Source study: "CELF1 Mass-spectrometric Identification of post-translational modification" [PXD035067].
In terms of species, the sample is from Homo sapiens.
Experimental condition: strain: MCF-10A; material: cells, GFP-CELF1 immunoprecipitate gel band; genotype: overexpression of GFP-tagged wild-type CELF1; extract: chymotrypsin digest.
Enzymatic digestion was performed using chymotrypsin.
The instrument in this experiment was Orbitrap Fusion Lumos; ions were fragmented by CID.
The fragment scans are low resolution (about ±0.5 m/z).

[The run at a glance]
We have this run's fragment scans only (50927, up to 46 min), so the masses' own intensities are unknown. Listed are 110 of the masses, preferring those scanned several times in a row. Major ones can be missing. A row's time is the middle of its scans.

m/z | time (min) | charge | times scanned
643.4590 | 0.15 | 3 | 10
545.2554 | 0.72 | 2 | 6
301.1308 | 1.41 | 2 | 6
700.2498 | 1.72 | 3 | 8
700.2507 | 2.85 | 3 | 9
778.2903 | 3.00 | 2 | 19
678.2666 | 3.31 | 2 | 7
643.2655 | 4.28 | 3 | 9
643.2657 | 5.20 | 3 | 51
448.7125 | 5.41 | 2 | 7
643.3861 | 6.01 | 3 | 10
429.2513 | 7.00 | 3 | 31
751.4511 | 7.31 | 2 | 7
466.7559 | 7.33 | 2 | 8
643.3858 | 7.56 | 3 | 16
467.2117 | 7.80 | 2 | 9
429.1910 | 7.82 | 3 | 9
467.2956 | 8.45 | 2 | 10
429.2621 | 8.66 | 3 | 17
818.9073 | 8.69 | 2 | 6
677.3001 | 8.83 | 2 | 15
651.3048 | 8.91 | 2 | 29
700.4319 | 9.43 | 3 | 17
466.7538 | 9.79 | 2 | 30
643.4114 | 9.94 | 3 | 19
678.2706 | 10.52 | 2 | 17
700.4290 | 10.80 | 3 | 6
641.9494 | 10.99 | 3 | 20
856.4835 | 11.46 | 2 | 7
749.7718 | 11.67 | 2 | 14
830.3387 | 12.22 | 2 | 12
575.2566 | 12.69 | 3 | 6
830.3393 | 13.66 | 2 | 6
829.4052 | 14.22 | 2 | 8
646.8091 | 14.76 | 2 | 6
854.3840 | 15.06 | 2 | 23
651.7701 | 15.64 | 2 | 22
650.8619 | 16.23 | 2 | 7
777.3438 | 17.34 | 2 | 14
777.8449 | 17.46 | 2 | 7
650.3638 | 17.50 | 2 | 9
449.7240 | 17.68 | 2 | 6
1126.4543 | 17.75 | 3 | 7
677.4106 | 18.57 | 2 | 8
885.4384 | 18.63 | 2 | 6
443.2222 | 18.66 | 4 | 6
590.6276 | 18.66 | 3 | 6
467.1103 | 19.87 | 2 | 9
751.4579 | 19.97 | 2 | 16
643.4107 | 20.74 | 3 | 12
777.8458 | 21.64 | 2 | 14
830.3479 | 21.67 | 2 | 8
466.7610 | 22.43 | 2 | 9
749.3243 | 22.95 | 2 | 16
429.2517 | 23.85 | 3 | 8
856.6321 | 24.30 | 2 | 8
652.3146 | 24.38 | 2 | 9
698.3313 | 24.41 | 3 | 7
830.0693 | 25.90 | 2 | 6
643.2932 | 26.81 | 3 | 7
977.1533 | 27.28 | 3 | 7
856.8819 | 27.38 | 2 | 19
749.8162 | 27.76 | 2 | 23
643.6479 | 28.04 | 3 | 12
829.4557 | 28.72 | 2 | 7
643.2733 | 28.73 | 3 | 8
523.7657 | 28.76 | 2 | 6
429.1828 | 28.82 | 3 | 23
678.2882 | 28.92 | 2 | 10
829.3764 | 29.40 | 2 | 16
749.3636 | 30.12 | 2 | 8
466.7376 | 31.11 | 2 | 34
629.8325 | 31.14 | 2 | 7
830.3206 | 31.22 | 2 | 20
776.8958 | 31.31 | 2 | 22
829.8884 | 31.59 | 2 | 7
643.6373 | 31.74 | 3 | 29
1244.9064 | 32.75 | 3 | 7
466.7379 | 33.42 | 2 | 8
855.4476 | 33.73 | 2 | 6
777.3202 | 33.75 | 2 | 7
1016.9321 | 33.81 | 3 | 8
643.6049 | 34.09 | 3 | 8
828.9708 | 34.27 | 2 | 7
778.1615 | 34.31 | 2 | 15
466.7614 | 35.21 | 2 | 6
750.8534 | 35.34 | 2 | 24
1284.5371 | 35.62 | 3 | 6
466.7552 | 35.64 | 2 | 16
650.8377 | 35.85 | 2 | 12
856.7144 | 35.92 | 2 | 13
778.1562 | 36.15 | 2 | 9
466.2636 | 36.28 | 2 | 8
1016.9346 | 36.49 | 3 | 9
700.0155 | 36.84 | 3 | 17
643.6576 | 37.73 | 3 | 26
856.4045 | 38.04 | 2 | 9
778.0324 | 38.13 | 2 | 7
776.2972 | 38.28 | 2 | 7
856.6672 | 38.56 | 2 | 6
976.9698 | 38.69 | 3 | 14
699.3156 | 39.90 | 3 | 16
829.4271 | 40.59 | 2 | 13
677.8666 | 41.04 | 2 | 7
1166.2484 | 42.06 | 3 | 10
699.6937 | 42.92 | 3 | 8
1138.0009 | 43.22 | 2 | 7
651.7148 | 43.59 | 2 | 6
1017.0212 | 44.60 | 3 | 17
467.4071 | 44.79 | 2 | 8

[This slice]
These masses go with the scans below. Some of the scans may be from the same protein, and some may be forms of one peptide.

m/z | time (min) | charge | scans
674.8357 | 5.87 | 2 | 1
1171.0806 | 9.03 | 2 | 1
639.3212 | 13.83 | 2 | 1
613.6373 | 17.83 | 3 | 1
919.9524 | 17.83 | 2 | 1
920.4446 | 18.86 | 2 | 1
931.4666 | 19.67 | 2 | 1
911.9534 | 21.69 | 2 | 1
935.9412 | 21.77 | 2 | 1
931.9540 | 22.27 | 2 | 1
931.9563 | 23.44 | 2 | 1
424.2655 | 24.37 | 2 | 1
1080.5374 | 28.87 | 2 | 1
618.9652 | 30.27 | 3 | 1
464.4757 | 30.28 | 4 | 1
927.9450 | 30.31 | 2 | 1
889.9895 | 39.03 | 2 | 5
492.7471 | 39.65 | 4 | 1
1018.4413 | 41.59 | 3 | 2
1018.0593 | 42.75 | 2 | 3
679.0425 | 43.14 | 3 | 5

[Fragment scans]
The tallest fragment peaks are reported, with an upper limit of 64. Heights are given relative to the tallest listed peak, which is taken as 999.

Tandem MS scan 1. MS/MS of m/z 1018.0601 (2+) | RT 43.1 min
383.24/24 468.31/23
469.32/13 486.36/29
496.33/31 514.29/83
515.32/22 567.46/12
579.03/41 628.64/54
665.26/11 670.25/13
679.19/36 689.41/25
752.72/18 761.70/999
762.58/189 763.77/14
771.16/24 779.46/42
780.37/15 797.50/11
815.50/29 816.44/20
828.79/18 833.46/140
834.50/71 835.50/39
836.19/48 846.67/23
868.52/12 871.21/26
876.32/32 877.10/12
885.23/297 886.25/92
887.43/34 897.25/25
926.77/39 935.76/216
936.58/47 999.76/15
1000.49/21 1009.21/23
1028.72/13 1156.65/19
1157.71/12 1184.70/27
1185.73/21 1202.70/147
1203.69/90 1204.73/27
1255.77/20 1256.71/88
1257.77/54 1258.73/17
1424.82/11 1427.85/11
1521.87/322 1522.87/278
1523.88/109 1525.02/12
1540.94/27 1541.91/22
Fragment matches:
y7	833.46
y11	1256.71
y14 +PPA	1521.87
y14^2+	761.70
y16^2+ +GI	846.67
y17^2+ +T	897.25
b5	514.29
b8 +PPA	779.46
b12	1202.70
b14 +PQ	1427.85
b15 +I	1540.94
b17^2+ +EV	885.23
b18^2+ +T	935.76
y7-18	815.50
b4-18	383.24
b5-18	496.33
b12-18	1184.70
a5	486.36
precursor-18^2+	1009.21
b5 isotope	515.32
b8 isotope	780.37
y7 isotope	834.50
b12 isotope	1203.69
y11 isotope	1257.77
b15 isotope	1541.91
Top hit: ELTGIPPAPR[Methyl]GVPQIEVTF (probable, 85%)

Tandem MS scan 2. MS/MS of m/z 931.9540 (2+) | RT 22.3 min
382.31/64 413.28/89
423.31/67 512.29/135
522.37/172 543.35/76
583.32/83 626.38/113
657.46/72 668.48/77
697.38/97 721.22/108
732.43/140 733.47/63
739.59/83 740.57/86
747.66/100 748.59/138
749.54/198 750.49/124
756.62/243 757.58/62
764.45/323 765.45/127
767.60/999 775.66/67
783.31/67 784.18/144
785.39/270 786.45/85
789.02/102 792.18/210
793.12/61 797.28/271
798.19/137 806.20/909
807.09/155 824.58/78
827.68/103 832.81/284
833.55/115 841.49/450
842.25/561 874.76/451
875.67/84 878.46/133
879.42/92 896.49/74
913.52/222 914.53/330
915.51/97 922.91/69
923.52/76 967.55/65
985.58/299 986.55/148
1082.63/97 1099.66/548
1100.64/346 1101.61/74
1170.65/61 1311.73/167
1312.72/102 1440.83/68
Fragment matches:
y4	423.31
y7 +PDE	764.45
y8 +N	878.46
y16^2+	874.76
b5	543.35
b6 +N	657.46
b7 +K	785.39
b9 +SI	985.58
b10 +N	1099.66
b12 +PD	1311.73
b13 +E	1440.83
b14^2+ +A	756.62
b15^2+ +V	806.20
b16^2+ +A	841.49
b4-17	413.28
b7-18	767.60
b9-18	967.55
b10-17	1082.63
y7 isotope	765.45
b7 isotope	786.45
y8 isotope	879.42
b9 isotope	986.55
b10 isotope	1100.64
b12 isotope	1312.72
Top hit: N[Deamidated]GKELNKSINPDEAVAY (probable, 95%)

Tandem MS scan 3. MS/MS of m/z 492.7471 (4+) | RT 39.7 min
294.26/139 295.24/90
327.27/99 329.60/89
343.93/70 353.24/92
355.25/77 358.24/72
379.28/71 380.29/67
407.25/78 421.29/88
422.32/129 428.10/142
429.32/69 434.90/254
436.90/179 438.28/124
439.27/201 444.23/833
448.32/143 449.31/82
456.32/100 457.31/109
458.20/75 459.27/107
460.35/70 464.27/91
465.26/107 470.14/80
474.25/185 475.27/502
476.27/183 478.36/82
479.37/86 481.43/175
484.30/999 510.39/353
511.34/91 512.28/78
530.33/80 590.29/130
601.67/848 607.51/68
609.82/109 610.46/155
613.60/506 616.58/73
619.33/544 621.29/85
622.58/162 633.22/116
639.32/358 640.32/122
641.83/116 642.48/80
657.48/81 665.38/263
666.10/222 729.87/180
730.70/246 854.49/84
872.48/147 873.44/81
Fragment matches:
y3 +EKY	439.27
y4 +A	510.39
y5 +E	639.32
y10^2+	641.83
y15^3+	619.33
b6^2+	343.93
b10^2+	601.67
b11^2+ +Q	665.38
b11^3+	444.23
b12^2+ +E	729.87
y3-18	421.29
y5-18	621.29
y4 isotope	511.34
y5 isotope	640.32
Top hit: LSKEDIERMVQEAEKY (confident, 99%)

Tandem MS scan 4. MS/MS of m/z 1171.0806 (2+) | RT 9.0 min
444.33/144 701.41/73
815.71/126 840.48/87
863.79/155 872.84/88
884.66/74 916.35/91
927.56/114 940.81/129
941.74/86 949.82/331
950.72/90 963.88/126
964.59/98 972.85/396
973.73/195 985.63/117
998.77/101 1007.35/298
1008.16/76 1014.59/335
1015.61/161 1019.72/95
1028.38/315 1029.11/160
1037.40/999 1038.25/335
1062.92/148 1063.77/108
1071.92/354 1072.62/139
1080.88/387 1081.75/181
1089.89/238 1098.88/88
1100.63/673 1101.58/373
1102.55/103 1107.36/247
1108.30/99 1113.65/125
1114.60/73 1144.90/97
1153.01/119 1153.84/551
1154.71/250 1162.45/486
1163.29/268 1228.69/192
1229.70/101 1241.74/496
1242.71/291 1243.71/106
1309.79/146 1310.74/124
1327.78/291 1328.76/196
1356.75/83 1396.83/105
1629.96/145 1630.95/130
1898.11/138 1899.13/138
Fragment matches:
y7	840.48
y8 +S	927.56
y9 +S	1014.59
y10 +V	1113.65
y11 +K	1241.74
y12 +D	1356.75
y16	1898.11
y16^2+	949.82
y17^2+ +D	1007.35
y18^2+ +E	1071.92
y19^2+ +A	1107.36
b4	444.33
b6 +EK	701.41
b8 +QR	985.63
b9 +D	1100.63
b10 +K	1228.69
b11 +V	1327.78
b14 +SSK	1629.96
b14^2+	815.71
b17^2+ +NSL	972.85
b18^2+ +E	1037.40
b19^2+ +S	1080.88
b11-18	1309.79
b12-18	1396.83
a9	1072.62
precursor-18^2+	1162.45
y9 isotope	1015.61
b9 isotope	1101.58
y10 isotope	1114.60
b10 isotope	1229.70
y11 isotope	1242.71
b11 isotope	1328.76
b14 isotope	1630.95
y16 isotope	1899.13
Top hit: KAEDEKQRDKVSSKNSLESY (confident, 99%)

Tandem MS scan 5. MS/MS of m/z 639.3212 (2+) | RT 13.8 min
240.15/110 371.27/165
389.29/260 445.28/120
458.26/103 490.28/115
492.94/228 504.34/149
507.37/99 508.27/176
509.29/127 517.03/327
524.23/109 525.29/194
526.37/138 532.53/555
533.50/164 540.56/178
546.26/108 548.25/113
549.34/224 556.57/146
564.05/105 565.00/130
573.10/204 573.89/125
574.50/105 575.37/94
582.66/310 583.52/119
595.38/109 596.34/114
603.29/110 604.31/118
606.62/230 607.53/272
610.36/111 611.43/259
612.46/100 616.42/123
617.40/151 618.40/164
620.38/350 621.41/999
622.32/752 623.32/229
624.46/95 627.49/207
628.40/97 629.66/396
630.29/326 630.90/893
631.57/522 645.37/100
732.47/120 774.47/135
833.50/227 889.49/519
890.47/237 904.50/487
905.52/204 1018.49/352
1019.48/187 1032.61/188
Fragment matches:
y3 +EKL	389.29
y4 +D	504.34
y6 +VE	732.47
y7 +T	833.50
y8 +A	904.50
y9 +K	1032.61
y9^2+	517.03
y10^2+ +M	582.66
b4	445.28
b5 +T	546.26
b6 +V	645.37
b7 +E	774.47
b8 +D	889.49
b9 +E	1018.49
y3-18	371.27
a6	617.40
precursor-18^2+	630.29
b8 isotope	890.47
y8 isotope	905.52
b9 isotope	1019.48
Top hit: NMKATVEDEKL (confident, 99%)

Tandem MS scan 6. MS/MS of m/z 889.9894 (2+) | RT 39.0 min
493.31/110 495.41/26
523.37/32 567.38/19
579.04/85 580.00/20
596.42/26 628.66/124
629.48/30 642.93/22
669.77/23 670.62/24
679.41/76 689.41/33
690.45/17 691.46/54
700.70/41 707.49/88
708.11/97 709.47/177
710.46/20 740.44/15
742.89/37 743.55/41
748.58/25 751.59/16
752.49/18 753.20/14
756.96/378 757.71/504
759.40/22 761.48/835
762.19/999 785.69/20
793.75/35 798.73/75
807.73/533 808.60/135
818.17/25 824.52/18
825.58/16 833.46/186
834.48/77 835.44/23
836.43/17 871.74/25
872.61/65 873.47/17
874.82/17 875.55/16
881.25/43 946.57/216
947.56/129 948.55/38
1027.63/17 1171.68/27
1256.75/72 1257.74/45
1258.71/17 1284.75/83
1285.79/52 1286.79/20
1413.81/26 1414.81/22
Against scan 1, the neutral mass is about 256.14 Da lighter. The peaks in common include scan 1's y7. Moved by the same mass, divided by the ion's charge: scan 1's b12 to 946.57 (b10 here), b14 to 1171.68 (b12 here), b15 to 1284.75 (b13 here), b17^2+ to 756.96 (b15^2+ here), b18^2+ to 807.73 (b16^2+ here).
Fragment matches:
y4	495.41
y7 +PQI	833.46
b10	946.57
b12 +PQ	1171.68
b13 +I	1284.75
b14 +E	1413.81
b14^2+	707.49
b15^2+ +V	756.96
b16^2+ +T	807.73
a13	1256.75
y7 isotope	834.48
b10 isotope	947.56
b13 isotope	1285.79
b14 isotope	1414.81
Top hit: TGIPPAPRGVPQIEVTF (probable, 85%)

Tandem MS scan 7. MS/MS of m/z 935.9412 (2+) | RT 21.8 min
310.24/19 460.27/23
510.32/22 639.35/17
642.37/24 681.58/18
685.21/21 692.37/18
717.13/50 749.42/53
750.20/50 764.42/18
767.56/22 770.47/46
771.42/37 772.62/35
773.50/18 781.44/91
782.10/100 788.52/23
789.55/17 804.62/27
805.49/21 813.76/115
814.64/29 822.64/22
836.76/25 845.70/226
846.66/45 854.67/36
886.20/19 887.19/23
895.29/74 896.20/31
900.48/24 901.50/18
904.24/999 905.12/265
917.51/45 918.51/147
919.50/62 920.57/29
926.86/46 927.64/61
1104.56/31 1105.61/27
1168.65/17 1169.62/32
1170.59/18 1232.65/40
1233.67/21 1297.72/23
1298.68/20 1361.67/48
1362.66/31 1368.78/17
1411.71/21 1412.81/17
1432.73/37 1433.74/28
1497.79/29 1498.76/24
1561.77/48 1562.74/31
Fragment matches:
y2 +KY	310.24
y4 +AE	510.32
y5 +E	639.35
y9	1169.62
y11 +IE	1411.71
b4	460.27
b9	1104.56
b10 +Q	1232.65
b11 +E	1361.67
b12 +A	1432.73
b13 +E	1561.77
b13^2+	781.44
b14^2+ +K	845.70
y6-18	749.42
b6-17	685.21
b9 isotope	1105.61
y9 isotope	1170.59
b10 isotope	1233.67
b11 isotope	1362.66
y11 isotope	1412.81
b12 isotope	1433.74
b13 isotope	1562.74
Top hit: SKEDIERM[Oxidation]VQEAEKY (confident, 99%)

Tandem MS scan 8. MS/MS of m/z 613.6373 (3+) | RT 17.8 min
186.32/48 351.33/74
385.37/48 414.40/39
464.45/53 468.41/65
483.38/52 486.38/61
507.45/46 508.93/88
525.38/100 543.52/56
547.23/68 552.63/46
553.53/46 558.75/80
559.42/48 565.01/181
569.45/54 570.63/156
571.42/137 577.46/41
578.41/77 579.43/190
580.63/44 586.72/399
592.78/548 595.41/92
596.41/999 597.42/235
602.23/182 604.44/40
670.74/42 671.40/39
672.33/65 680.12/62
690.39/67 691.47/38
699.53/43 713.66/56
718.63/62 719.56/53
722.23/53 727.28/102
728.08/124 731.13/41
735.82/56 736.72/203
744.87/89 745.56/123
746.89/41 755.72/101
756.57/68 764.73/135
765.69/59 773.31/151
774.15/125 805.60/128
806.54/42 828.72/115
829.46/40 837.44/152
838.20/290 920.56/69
Fragment matches:
y3 +GKF	351.33
y4 +L	464.45
y5 +L	577.46
y7 +NN	805.60
y8 +D	920.56
y15^3+	570.63
b6	690.39
b13^2+	744.87
b15^2+ +GK	837.44
b15^3+	558.75
b6-18	672.33
b9-18^2+ or y13^3+	508.93
b7-18 or b14^2+	773.31
y7 isotope	806.54
Top hit: EGERAM[Oxidation]TKDNNLLGKF (confident, 99%)

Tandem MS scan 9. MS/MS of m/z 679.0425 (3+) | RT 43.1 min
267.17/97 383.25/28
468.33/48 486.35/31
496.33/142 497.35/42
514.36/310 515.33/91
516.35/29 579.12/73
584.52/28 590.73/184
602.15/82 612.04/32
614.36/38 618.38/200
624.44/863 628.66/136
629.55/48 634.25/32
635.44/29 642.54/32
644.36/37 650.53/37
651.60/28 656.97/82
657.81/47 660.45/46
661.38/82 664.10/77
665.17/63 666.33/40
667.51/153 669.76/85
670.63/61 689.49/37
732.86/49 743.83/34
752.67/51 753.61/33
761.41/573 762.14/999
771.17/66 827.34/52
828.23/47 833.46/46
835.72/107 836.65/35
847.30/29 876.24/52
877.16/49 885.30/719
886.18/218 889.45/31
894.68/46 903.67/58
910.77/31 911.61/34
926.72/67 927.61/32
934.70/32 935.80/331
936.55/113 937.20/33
Same neutral mass as scan 1, in a different charge state and at about the same time. The peaks in common include scan 1's b5, b17^2+, b18^2+, y7 and y14^2+.
Fragment matches:
y2 +TF	267.17
y7	833.46
y11^2+	628.66
y14^2+ +PPA	761.41
b5	514.36
b12^2+	602.15
b16^2+	835.72
b17^2+ +V	885.30
b18^2+ +T	935.80
b5-18	496.33
b5-18 isotope	497.35
b5 isotope	515.33
Top hit: ELTGIPPAPR[Methyl]GVPQIEVTF (probable, 85%)

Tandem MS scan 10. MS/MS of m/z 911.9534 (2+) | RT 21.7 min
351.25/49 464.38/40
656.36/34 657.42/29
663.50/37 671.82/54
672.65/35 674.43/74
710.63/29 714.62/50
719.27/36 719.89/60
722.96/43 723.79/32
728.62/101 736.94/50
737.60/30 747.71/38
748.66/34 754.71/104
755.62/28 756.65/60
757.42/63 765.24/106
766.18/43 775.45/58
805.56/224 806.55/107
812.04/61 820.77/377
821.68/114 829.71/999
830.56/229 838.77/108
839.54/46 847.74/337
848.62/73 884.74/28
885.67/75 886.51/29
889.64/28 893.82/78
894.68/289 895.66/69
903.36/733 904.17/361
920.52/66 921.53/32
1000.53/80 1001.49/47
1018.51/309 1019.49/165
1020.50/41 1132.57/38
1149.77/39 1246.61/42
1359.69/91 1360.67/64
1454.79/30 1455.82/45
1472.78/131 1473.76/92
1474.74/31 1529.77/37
Relative to scan 8, the neutral mass is about 16.00 Da lighter. Recurring here: scan 8's y3, y4, y7 and y8. Shifted by that mass, divided by the ion's charge: scan 8's b15^2+ to 829.71.
Fragment matches:
y3 +GKF	351.25
y4 +L	464.38
y7 +NNL	805.56
y8 +D	920.52
y10 +TK	1149.77
y13^2+ +RAM	754.71
y15^2+ +GE	847.74
b7	775.45
b9 +KD	1018.51
b10 +N	1132.57
b11 +N	1246.61
b12 +L	1359.69
b13 +L	1472.78
b14 +G	1529.77
b15^2+ +K	829.71
y15-18^2+	838.77
b6-18	656.36
b7-18	757.42
b9-18	1000.53
b13-18	1454.79
b13-17	1455.82
y7 isotope	806.55
y8 isotope	921.53
b9 isotope	1019.49
b12 isotope	1360.67
b13 isotope	1473.76
Top hit: EGERAMTKDNNLLGKF (confident, 99%)

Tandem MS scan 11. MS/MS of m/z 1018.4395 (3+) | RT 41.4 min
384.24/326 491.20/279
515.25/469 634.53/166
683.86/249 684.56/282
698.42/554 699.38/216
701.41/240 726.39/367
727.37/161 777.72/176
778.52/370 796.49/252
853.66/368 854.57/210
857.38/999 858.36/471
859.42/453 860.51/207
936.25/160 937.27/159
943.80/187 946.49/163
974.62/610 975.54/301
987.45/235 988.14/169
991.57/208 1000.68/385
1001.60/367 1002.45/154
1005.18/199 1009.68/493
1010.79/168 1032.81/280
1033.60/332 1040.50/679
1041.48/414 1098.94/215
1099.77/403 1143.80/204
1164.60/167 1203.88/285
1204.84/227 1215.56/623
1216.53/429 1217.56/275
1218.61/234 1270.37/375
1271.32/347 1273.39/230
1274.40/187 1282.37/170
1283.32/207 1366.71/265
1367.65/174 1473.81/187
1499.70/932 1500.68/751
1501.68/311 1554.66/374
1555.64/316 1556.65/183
Fragment matches:
y4	491.20
y8	859.42
y9 +S	946.49
y10 +S	1033.60
y13 +GGA	1218.61
y16 +PPS	1499.70
b5	384.24
b6 +M	515.25
b9 +PGG	726.39
b10 +M	857.38
b14	1215.56
b19	1554.66
b31^2+	1282.37
b31-18^2+	1273.39
b9 isotope	727.37
b10 isotope	858.36
y8 isotope	860.51
b14 isotope	1216.53
y16 isotope	1500.68
b19 isotope	1555.64
Top hit: [Gln->pyro-Glu]-QSAGGMPGGMPGGFPGGGAPPSGGASSGPTIEEVD (probable, 90%)

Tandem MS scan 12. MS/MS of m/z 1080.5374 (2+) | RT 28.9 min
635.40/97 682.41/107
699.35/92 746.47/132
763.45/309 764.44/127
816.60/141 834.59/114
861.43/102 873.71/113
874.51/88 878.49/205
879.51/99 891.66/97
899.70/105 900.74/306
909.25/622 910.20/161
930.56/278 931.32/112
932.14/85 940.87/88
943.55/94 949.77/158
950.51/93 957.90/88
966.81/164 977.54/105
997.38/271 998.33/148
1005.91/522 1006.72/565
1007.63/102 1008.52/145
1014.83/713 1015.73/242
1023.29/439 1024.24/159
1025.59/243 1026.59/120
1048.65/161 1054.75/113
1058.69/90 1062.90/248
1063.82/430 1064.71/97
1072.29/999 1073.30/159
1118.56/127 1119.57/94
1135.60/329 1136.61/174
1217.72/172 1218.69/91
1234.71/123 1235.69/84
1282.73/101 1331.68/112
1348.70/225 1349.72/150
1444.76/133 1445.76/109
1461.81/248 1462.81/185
Fragment matches:
y6	635.40
y7 +K	763.45
y8 +D	878.49
y9 +V	977.54
y10 +A	1048.65
y11 +S	1135.60
y12 +V	1234.71
y13 +N	1348.70
y14 +L	1461.81
y16^2+ +GI	816.60
y17^2+ +N	873.71
y18^2+ +A	909.25
y20^2+ +ID	1023.29
b7	699.35
b10 +LNV	1025.59
b13 +SAV	1282.73
b20^2+	1014.83
y7-17	746.47
y8-17	861.43
y11-17	1118.56
y13-17	1331.68
y14-17	1444.76
b7-17	682.41
b10-17	1008.52
y7 isotope	764.44
y8 isotope	879.51
b10 isotope	1026.59
y11-17 isotope	1119.57
y11 isotope	1136.61
y12 isotope	1235.69
y13 isotope	1349.72
y14-17 isotope	1445.76
y14 isotope	1462.81
Top hit: DIDANGILNVSAVDKSTGKEN (confident, 99%)

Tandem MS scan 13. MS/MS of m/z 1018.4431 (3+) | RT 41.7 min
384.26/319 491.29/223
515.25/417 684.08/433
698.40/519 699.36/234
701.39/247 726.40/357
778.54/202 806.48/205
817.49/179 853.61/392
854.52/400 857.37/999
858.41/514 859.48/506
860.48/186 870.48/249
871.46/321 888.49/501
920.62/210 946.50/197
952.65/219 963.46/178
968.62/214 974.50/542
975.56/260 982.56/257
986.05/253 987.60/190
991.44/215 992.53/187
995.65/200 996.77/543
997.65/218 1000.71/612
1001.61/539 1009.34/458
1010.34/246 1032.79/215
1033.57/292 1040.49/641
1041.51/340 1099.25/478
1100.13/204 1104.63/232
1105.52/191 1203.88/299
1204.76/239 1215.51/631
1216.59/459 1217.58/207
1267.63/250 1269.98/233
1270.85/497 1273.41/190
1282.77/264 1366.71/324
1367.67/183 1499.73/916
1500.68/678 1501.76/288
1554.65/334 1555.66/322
The same precursor as scan 11 and at about the same time. The peaks in common include scan 11's b10, b14, b19, y4, y8, y9, y10 and y16.
Fragment matches:
y4	491.29
y8	859.48
y9 +S	946.50
y10 +S	1033.57
y11 +A	1104.63
y16	1499.73
b5	384.26
b6 +M	515.25
b9 +PGG	726.40
b10 +M	857.37
b14	1215.51
b19	1554.65
b20-18^2+	817.49
b10 isotope	858.41
y8 isotope	860.48
y11 isotope	1105.52
b14 isotope	1216.59
y16 isotope	1500.68
b19 isotope	1555.66
Top hit: [Gln->pyro-Glu]-QSAGGMPGGMPGGFPGGGAPPSGGASSGPTIEEVD (probable, 90%)

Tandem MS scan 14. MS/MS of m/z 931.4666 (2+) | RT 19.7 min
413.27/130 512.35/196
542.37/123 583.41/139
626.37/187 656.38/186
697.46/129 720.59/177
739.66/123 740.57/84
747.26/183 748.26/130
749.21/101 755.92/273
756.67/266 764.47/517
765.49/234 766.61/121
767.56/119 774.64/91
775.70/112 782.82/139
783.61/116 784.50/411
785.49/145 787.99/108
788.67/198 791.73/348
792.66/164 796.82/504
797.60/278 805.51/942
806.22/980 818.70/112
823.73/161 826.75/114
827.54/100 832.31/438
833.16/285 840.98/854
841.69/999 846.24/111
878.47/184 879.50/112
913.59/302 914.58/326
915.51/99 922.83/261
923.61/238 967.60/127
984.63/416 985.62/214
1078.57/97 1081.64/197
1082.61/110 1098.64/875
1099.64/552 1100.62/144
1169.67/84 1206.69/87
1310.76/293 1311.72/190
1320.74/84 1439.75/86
Fragment matches:
y7	764.47
y8 +N	878.47
y10 +SI	1078.57
y11 +K	1206.69
y12 +N	1320.74
y15^2+ +KEL	846.24
b5	542.37
b6 +N	656.38
b7 +K	784.50
b9 +SI	984.63
b10 +N	1098.64
b12 +PD	1310.76
b13 +E	1439.75
b13^2+	720.59
b15^2+ +AV	805.51
b16^2+ +A	840.98
b9-17	967.60
b10-17	1081.64
precursor-18^2+	922.83
y7 isotope	765.49
b7 isotope	785.49
y8 isotope	879.50
b9 isotope	985.62
b10-17 isotope	1082.61
b10 isotope	1099.64
b12 isotope	1311.72
Top hit: NGKELNKSINPDEAVAY (confident, 99%)

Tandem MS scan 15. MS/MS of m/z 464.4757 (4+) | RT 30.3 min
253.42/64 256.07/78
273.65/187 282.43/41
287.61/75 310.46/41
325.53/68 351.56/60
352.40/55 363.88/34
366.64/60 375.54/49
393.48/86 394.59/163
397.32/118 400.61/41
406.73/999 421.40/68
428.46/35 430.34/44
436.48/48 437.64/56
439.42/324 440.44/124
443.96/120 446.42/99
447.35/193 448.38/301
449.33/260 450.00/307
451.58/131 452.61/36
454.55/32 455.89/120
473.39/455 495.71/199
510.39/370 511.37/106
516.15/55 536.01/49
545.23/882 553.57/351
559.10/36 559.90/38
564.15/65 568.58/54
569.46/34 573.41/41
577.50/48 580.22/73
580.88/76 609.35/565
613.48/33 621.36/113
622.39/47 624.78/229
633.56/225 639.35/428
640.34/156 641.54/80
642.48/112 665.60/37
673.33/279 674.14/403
Against scan 3, this peptide measures about 113.09 Da lighter. Shared peaks include that scan's y3, y4 and y5. Moved by the same mass, divided by the ion's charge: scan 3's b10^2+ to 545.23 (b9^2+ here), b12^2+ to 673.33 (b11^2+ here).
Fragment matches:
y3 +EKY	439.42
y4 +A	510.39
y5 +E	639.35
b5	573.41
b8^2+ +ERM	495.71
b9^2+ +V	545.23
b11^2+ +QE	673.33
b12^3+ +A	473.39
y5-18	621.36
y3 isotope	440.44
y4 isotope	511.37
y5 isotope	640.34
Top hit: SKEDIERMVQEAEKY (confident, 99%)

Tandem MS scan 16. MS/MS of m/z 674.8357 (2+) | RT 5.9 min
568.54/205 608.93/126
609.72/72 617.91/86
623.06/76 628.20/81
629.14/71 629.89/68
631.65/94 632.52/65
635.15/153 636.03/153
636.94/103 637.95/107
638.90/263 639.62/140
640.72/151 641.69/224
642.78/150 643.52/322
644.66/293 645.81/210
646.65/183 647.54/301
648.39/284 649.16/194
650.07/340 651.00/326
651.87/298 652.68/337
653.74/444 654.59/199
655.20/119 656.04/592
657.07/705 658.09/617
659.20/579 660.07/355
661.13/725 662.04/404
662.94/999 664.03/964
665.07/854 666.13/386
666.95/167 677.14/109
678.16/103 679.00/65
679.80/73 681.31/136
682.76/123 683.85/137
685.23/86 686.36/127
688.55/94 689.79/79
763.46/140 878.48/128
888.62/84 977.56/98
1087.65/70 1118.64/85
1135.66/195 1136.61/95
Compared with scan 12, this peptide measures about 811.40 Da lighter. The peaks in common include scan 12's y6, y7, y8, y9 and y11. Moved by the same mass, divided by the ion's charge: scan 12's y20^2+ to 617.91 (y12^2+ here).
Fragment matches:
y6	635.15
y7 +K	763.46
y8 +D	878.48
y9 +V	977.56
y11 +SA	1135.66
y12^2+ +V	617.91
b11	1087.65
y11 isotope	1136.61
Top hit: NVSAVDKSTGKEN (probable, 90%)

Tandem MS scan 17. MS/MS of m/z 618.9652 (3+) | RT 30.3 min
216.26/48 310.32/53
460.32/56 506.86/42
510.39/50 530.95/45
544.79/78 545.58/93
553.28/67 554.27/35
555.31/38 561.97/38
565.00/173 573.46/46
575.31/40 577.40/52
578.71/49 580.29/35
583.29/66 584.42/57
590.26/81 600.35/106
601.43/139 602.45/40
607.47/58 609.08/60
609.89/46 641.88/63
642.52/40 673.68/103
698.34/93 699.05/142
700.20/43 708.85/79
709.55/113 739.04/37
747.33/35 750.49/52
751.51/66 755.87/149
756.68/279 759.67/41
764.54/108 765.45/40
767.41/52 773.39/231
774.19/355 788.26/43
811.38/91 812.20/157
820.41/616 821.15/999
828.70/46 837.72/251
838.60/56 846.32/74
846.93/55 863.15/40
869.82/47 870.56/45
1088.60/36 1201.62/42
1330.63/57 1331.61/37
The same neutral mass as scan 15, at another charge and at about the same time. The peaks in common include that scan's b5, b9^2+, b11^2+ and y4.
Fragment matches:
y2 +KY	310.32
y4 +AE	510.39
y6 +QE	767.41
y9^2+ +RMV	577.40
y10^2+ +E	641.88
y11^2+ +I	698.34
y12^2+ +D	755.87
y13^2+ +E	820.41
y14^3+ +K	590.26
b2 +SK	216.26
b4 +ED	460.32
b5 +I	573.46
b9	1088.60
b9^2+	544.79
b10^2+ +Q	609.08
b11^2+ +E	673.68
b12^2+ +A	708.85
b13^2+ +E	773.39
b14^2+ +K	837.72
y13-18^2+	811.38
b5-18	555.31
b13-18^2+	764.54
Top hit: SKEDIERMVQEAEKY (confident, 99%)

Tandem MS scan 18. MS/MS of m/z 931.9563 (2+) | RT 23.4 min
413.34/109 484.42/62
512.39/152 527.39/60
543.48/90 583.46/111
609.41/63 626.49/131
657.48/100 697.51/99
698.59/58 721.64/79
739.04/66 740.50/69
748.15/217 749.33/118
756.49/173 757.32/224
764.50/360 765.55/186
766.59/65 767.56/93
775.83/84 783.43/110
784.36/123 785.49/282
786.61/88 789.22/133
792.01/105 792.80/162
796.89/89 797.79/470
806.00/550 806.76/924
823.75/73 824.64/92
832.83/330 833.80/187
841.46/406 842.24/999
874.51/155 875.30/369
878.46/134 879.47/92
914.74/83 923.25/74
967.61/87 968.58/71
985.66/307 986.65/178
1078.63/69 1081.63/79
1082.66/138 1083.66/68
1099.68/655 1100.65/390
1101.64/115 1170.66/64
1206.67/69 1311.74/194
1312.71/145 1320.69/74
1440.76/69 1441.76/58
The same precursor as scan 2. Recurring here: scan 2's b12, b13, b14^2+, b15^2+, b16^2+, y7, y8 and y16^2+.
Fragment matches:
y7	764.50
y8 +N	878.46
y10 +SI	1078.63
y11 +K	1206.67
y12 +N	1320.69
y16^2+	874.51
b5	543.48
b6 +N	657.48
b7 +K	785.49
b9 +SI	985.66
b10 +N	1099.68
b12 +PD	1311.74
b13 +E	1440.76
b14^2+ +A	756.49
b15^2+ +V	806.00
b16^2+ +A	841.46
b4-17	413.34
b7-18	767.56
b9-18	967.61
b10-18	1081.63
b10-17	1082.66
precursor-18^2+	923.25
y7 isotope	765.55
b7 isotope	786.61
y8 isotope	879.47
b9 isotope	986.65
b10-17 isotope	1083.66
b10 isotope	1100.65
b12 isotope	1312.71
b13 isotope	1441.76
Top hit: N[Deamidated]GKELNKSINPDEAVAY (confident, 98%)

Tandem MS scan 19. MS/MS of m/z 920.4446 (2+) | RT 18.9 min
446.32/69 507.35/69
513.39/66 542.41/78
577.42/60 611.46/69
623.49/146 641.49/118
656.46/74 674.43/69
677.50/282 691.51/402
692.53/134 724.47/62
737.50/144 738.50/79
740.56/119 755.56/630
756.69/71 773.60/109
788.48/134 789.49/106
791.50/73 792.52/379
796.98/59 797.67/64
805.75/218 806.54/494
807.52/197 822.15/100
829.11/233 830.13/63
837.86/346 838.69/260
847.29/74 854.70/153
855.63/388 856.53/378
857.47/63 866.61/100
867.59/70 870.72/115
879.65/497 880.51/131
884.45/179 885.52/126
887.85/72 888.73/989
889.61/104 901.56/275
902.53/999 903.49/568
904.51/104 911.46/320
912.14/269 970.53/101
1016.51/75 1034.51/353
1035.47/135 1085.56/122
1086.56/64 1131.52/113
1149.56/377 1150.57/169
Fragment matches:
y5	577.42
y6 +N	691.51
y7 +N[Deamidated]	806.54
b7	791.50
b9 +KD	1034.51
b10 +N[Deamidated]	1149.56
y4-18	446.32
y6-17	674.43
y7-18	788.48
b8-18	901.56
b9-18	1016.51
b10-18	1131.52
precursor-18^2+	911.46
y6 isotope	692.53
y7 isotope	807.52
b9 isotope	1035.47
b10 isotope	1150.57
Top hit: EGERAM[Oxidation]TKDN[Deamidated]NLLGKF (probable, 95%)

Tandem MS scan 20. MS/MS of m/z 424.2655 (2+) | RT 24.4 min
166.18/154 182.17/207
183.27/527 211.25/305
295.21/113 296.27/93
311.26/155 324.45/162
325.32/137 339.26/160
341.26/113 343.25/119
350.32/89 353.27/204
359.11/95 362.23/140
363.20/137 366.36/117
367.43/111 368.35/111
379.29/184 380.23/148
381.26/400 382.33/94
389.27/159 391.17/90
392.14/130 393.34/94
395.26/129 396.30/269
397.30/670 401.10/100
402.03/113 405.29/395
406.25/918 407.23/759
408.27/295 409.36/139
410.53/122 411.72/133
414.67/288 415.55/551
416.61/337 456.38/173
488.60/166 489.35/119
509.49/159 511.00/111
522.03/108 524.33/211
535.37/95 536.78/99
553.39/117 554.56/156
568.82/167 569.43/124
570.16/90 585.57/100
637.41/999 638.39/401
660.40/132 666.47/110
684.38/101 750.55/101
Fragment matches:
y1 +Y	182.17
y2 +L	295.21
y4 +TK	524.33
y5 +I	637.41
y6 +I	750.55
b2 +PI	211.25
b3 +I	324.45
b5 +TK	553.39
b6 +L	666.47
y3-18	405.29
a2	183.27
precursor-18^2+	415.55
y5 isotope	638.39
Top hit: PIITKLY (confident, 99%)

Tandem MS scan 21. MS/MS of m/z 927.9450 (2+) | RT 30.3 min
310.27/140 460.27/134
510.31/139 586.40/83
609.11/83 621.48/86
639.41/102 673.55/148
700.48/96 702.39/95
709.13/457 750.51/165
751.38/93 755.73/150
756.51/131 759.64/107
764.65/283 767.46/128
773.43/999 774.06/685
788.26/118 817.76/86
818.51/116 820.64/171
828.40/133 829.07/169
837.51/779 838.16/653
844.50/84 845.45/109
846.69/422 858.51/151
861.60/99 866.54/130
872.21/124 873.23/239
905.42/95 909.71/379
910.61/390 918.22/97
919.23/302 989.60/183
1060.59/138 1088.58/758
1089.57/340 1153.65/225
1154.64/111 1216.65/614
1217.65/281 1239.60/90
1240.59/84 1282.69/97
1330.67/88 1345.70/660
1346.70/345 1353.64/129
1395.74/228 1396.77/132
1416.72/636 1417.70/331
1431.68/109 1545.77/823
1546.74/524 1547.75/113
Same neutral mass as scan 17, at another charge and at about the same time. Recurring here: that scan's b11^2+, b12^2+, b13^2+, b14^2+, y2, y4, y6 and y13^2+.
Fragment matches:
y2 +KY	310.27
y4 +AE	510.31
y5 +E	639.41
y6 +Q	767.46
y7 +V	866.54
y9 +RM	1153.65
y10 +E	1282.69
y11 +I	1395.74
y13^2+ +ED	820.64
b4	460.27
b6 +IE	702.39
b7 +R	858.51
b8 +M	989.60
b9 +V	1088.58
b10 +Q	1216.65
b11 +E	1345.70
b11^2+	673.55
b12 +A	1416.72
b12^2+	709.13
b13 +E	1545.77
b13^2+	773.43
b14^2+ +K	837.51
a9	1060.59
precursor-18^2+	919.23
b9 isotope	1089.57
y9 isotope	1154.64
b10 isotope	1217.65
b11 isotope	1346.70
y11 isotope	1396.77
b12 isotope	1417.70
b13 isotope	1546.74
Top hit: SKEDIERMVQEAEKY (confident, 99%)

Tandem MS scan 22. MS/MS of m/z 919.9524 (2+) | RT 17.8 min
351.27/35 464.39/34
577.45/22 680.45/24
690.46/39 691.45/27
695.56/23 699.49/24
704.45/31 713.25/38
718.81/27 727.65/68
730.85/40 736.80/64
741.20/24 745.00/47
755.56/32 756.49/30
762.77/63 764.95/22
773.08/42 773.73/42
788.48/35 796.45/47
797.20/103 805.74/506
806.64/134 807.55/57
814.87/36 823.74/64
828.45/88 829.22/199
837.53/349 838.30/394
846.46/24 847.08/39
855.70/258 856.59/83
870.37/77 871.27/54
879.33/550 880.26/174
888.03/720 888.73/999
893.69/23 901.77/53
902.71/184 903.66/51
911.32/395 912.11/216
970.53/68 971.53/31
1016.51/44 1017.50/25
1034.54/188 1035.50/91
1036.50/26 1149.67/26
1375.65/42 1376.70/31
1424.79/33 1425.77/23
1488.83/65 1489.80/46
Same neutral mass as scan 8, in a different charge state and at about the same time. Shared peaks include that scan's b6, b15^2+, y3, y4, y5 and y7.
Fragment matches:
y3 +GKF	351.27
y4 +L	464.39
y5 +L	577.45
y7 +NN	805.74
y10 +TKD	1149.67
y15^2+	855.70
b6	690.46
b9 +TKD	1034.54
b12 +NNL	1375.65
b13 +L	1488.83
b15^2+ +GK	837.53
y7-17	788.48
b9-18	1016.51
y8-18 or b8-17	902.71
precursor-18^2+	911.32
y7 isotope	806.64
b9 isotope	1035.50
b12 isotope	1376.70
b13 isotope	1489.80
Top hit: EGERAM[Oxidation]TKDNNLLGKF (confident, 99%)

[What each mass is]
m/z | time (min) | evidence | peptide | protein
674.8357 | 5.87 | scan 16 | NVSAVDKSTGKEN | HSPA8
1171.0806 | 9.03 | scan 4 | KAEDEKQRDKVSSKNSLESY | HSPA8
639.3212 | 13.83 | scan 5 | NMKATVEDEKL | HSPA8
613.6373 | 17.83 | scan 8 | EGERAM[Oxidation]TKDNNLLGKF | HSPA8 (or a close relative)
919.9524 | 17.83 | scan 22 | EGERAM[Oxidation]TKDNNLLGKF | HSPA8 (or a close relative)
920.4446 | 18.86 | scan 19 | EGERAM[Oxidation]TKDN[Deamidated]NLLGKF | HSPA8 (or a close relative)
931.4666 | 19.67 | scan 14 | NGKELNKSINPDEAVAY | HSPA8 (or a close relative)
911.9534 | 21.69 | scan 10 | EGERAMTKDNNLLGKF | HSPA8 (or a close relative)
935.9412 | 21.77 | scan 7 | SKEDIERM[Oxidation]VQEAEKY | HSPA8
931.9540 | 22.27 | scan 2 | N[Deamidated]GKELNKSINPDEAVAY | HSPA8 (or a close relative)
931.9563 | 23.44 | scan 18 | N[Deamidated]GKELNKSINPDEAVAY | HSPA8 (or a close relative)
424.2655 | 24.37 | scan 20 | PIITKLY | HSPA8 (or a close relative)
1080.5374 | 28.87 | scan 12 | DIDANGILNVSAVDKSTGKEN | HSPA8
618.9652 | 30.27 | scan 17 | SKEDIERMVQEAEKY | HSPA8
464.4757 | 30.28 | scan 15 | SKEDIERMVQEAEKY | HSPA8
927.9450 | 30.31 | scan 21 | SKEDIERMVQEAEKY | HSPA8
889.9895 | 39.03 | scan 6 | TGIPPAPRGVPQIEVTF | HSPA8 (or a close relative)
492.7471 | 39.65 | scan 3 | LSKEDIERMVQEAEKY | HSPA8
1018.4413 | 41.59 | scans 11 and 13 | [Gln->pyro-Glu]-QSAGGMPGGMPGGFPGGGAPPSGGASSGPTIEEVD | HSPA8
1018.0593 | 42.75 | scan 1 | ELTGIPPAPR[Methyl]GVPQIEVTF | HSPA8
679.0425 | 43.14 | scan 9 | ELTGIPPAPR[Methyl]GVPQIEVTF | HSPA8

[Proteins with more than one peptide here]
- Scans 1, 2, 3, 4, 5, 6, 7, 8, 9, 10, 11, 12, 13, 14, 15, 16, 17, 18, 19, 20, 21 and 22: 12 peptides of Heat shock cognate 71 kDa protein (HSPA8, P11142). These scans cover residues 355-371, 444-499, 510-545, 548-558 and 605-646 of its 646 residues. 4 of the peptides could also come from a close relative.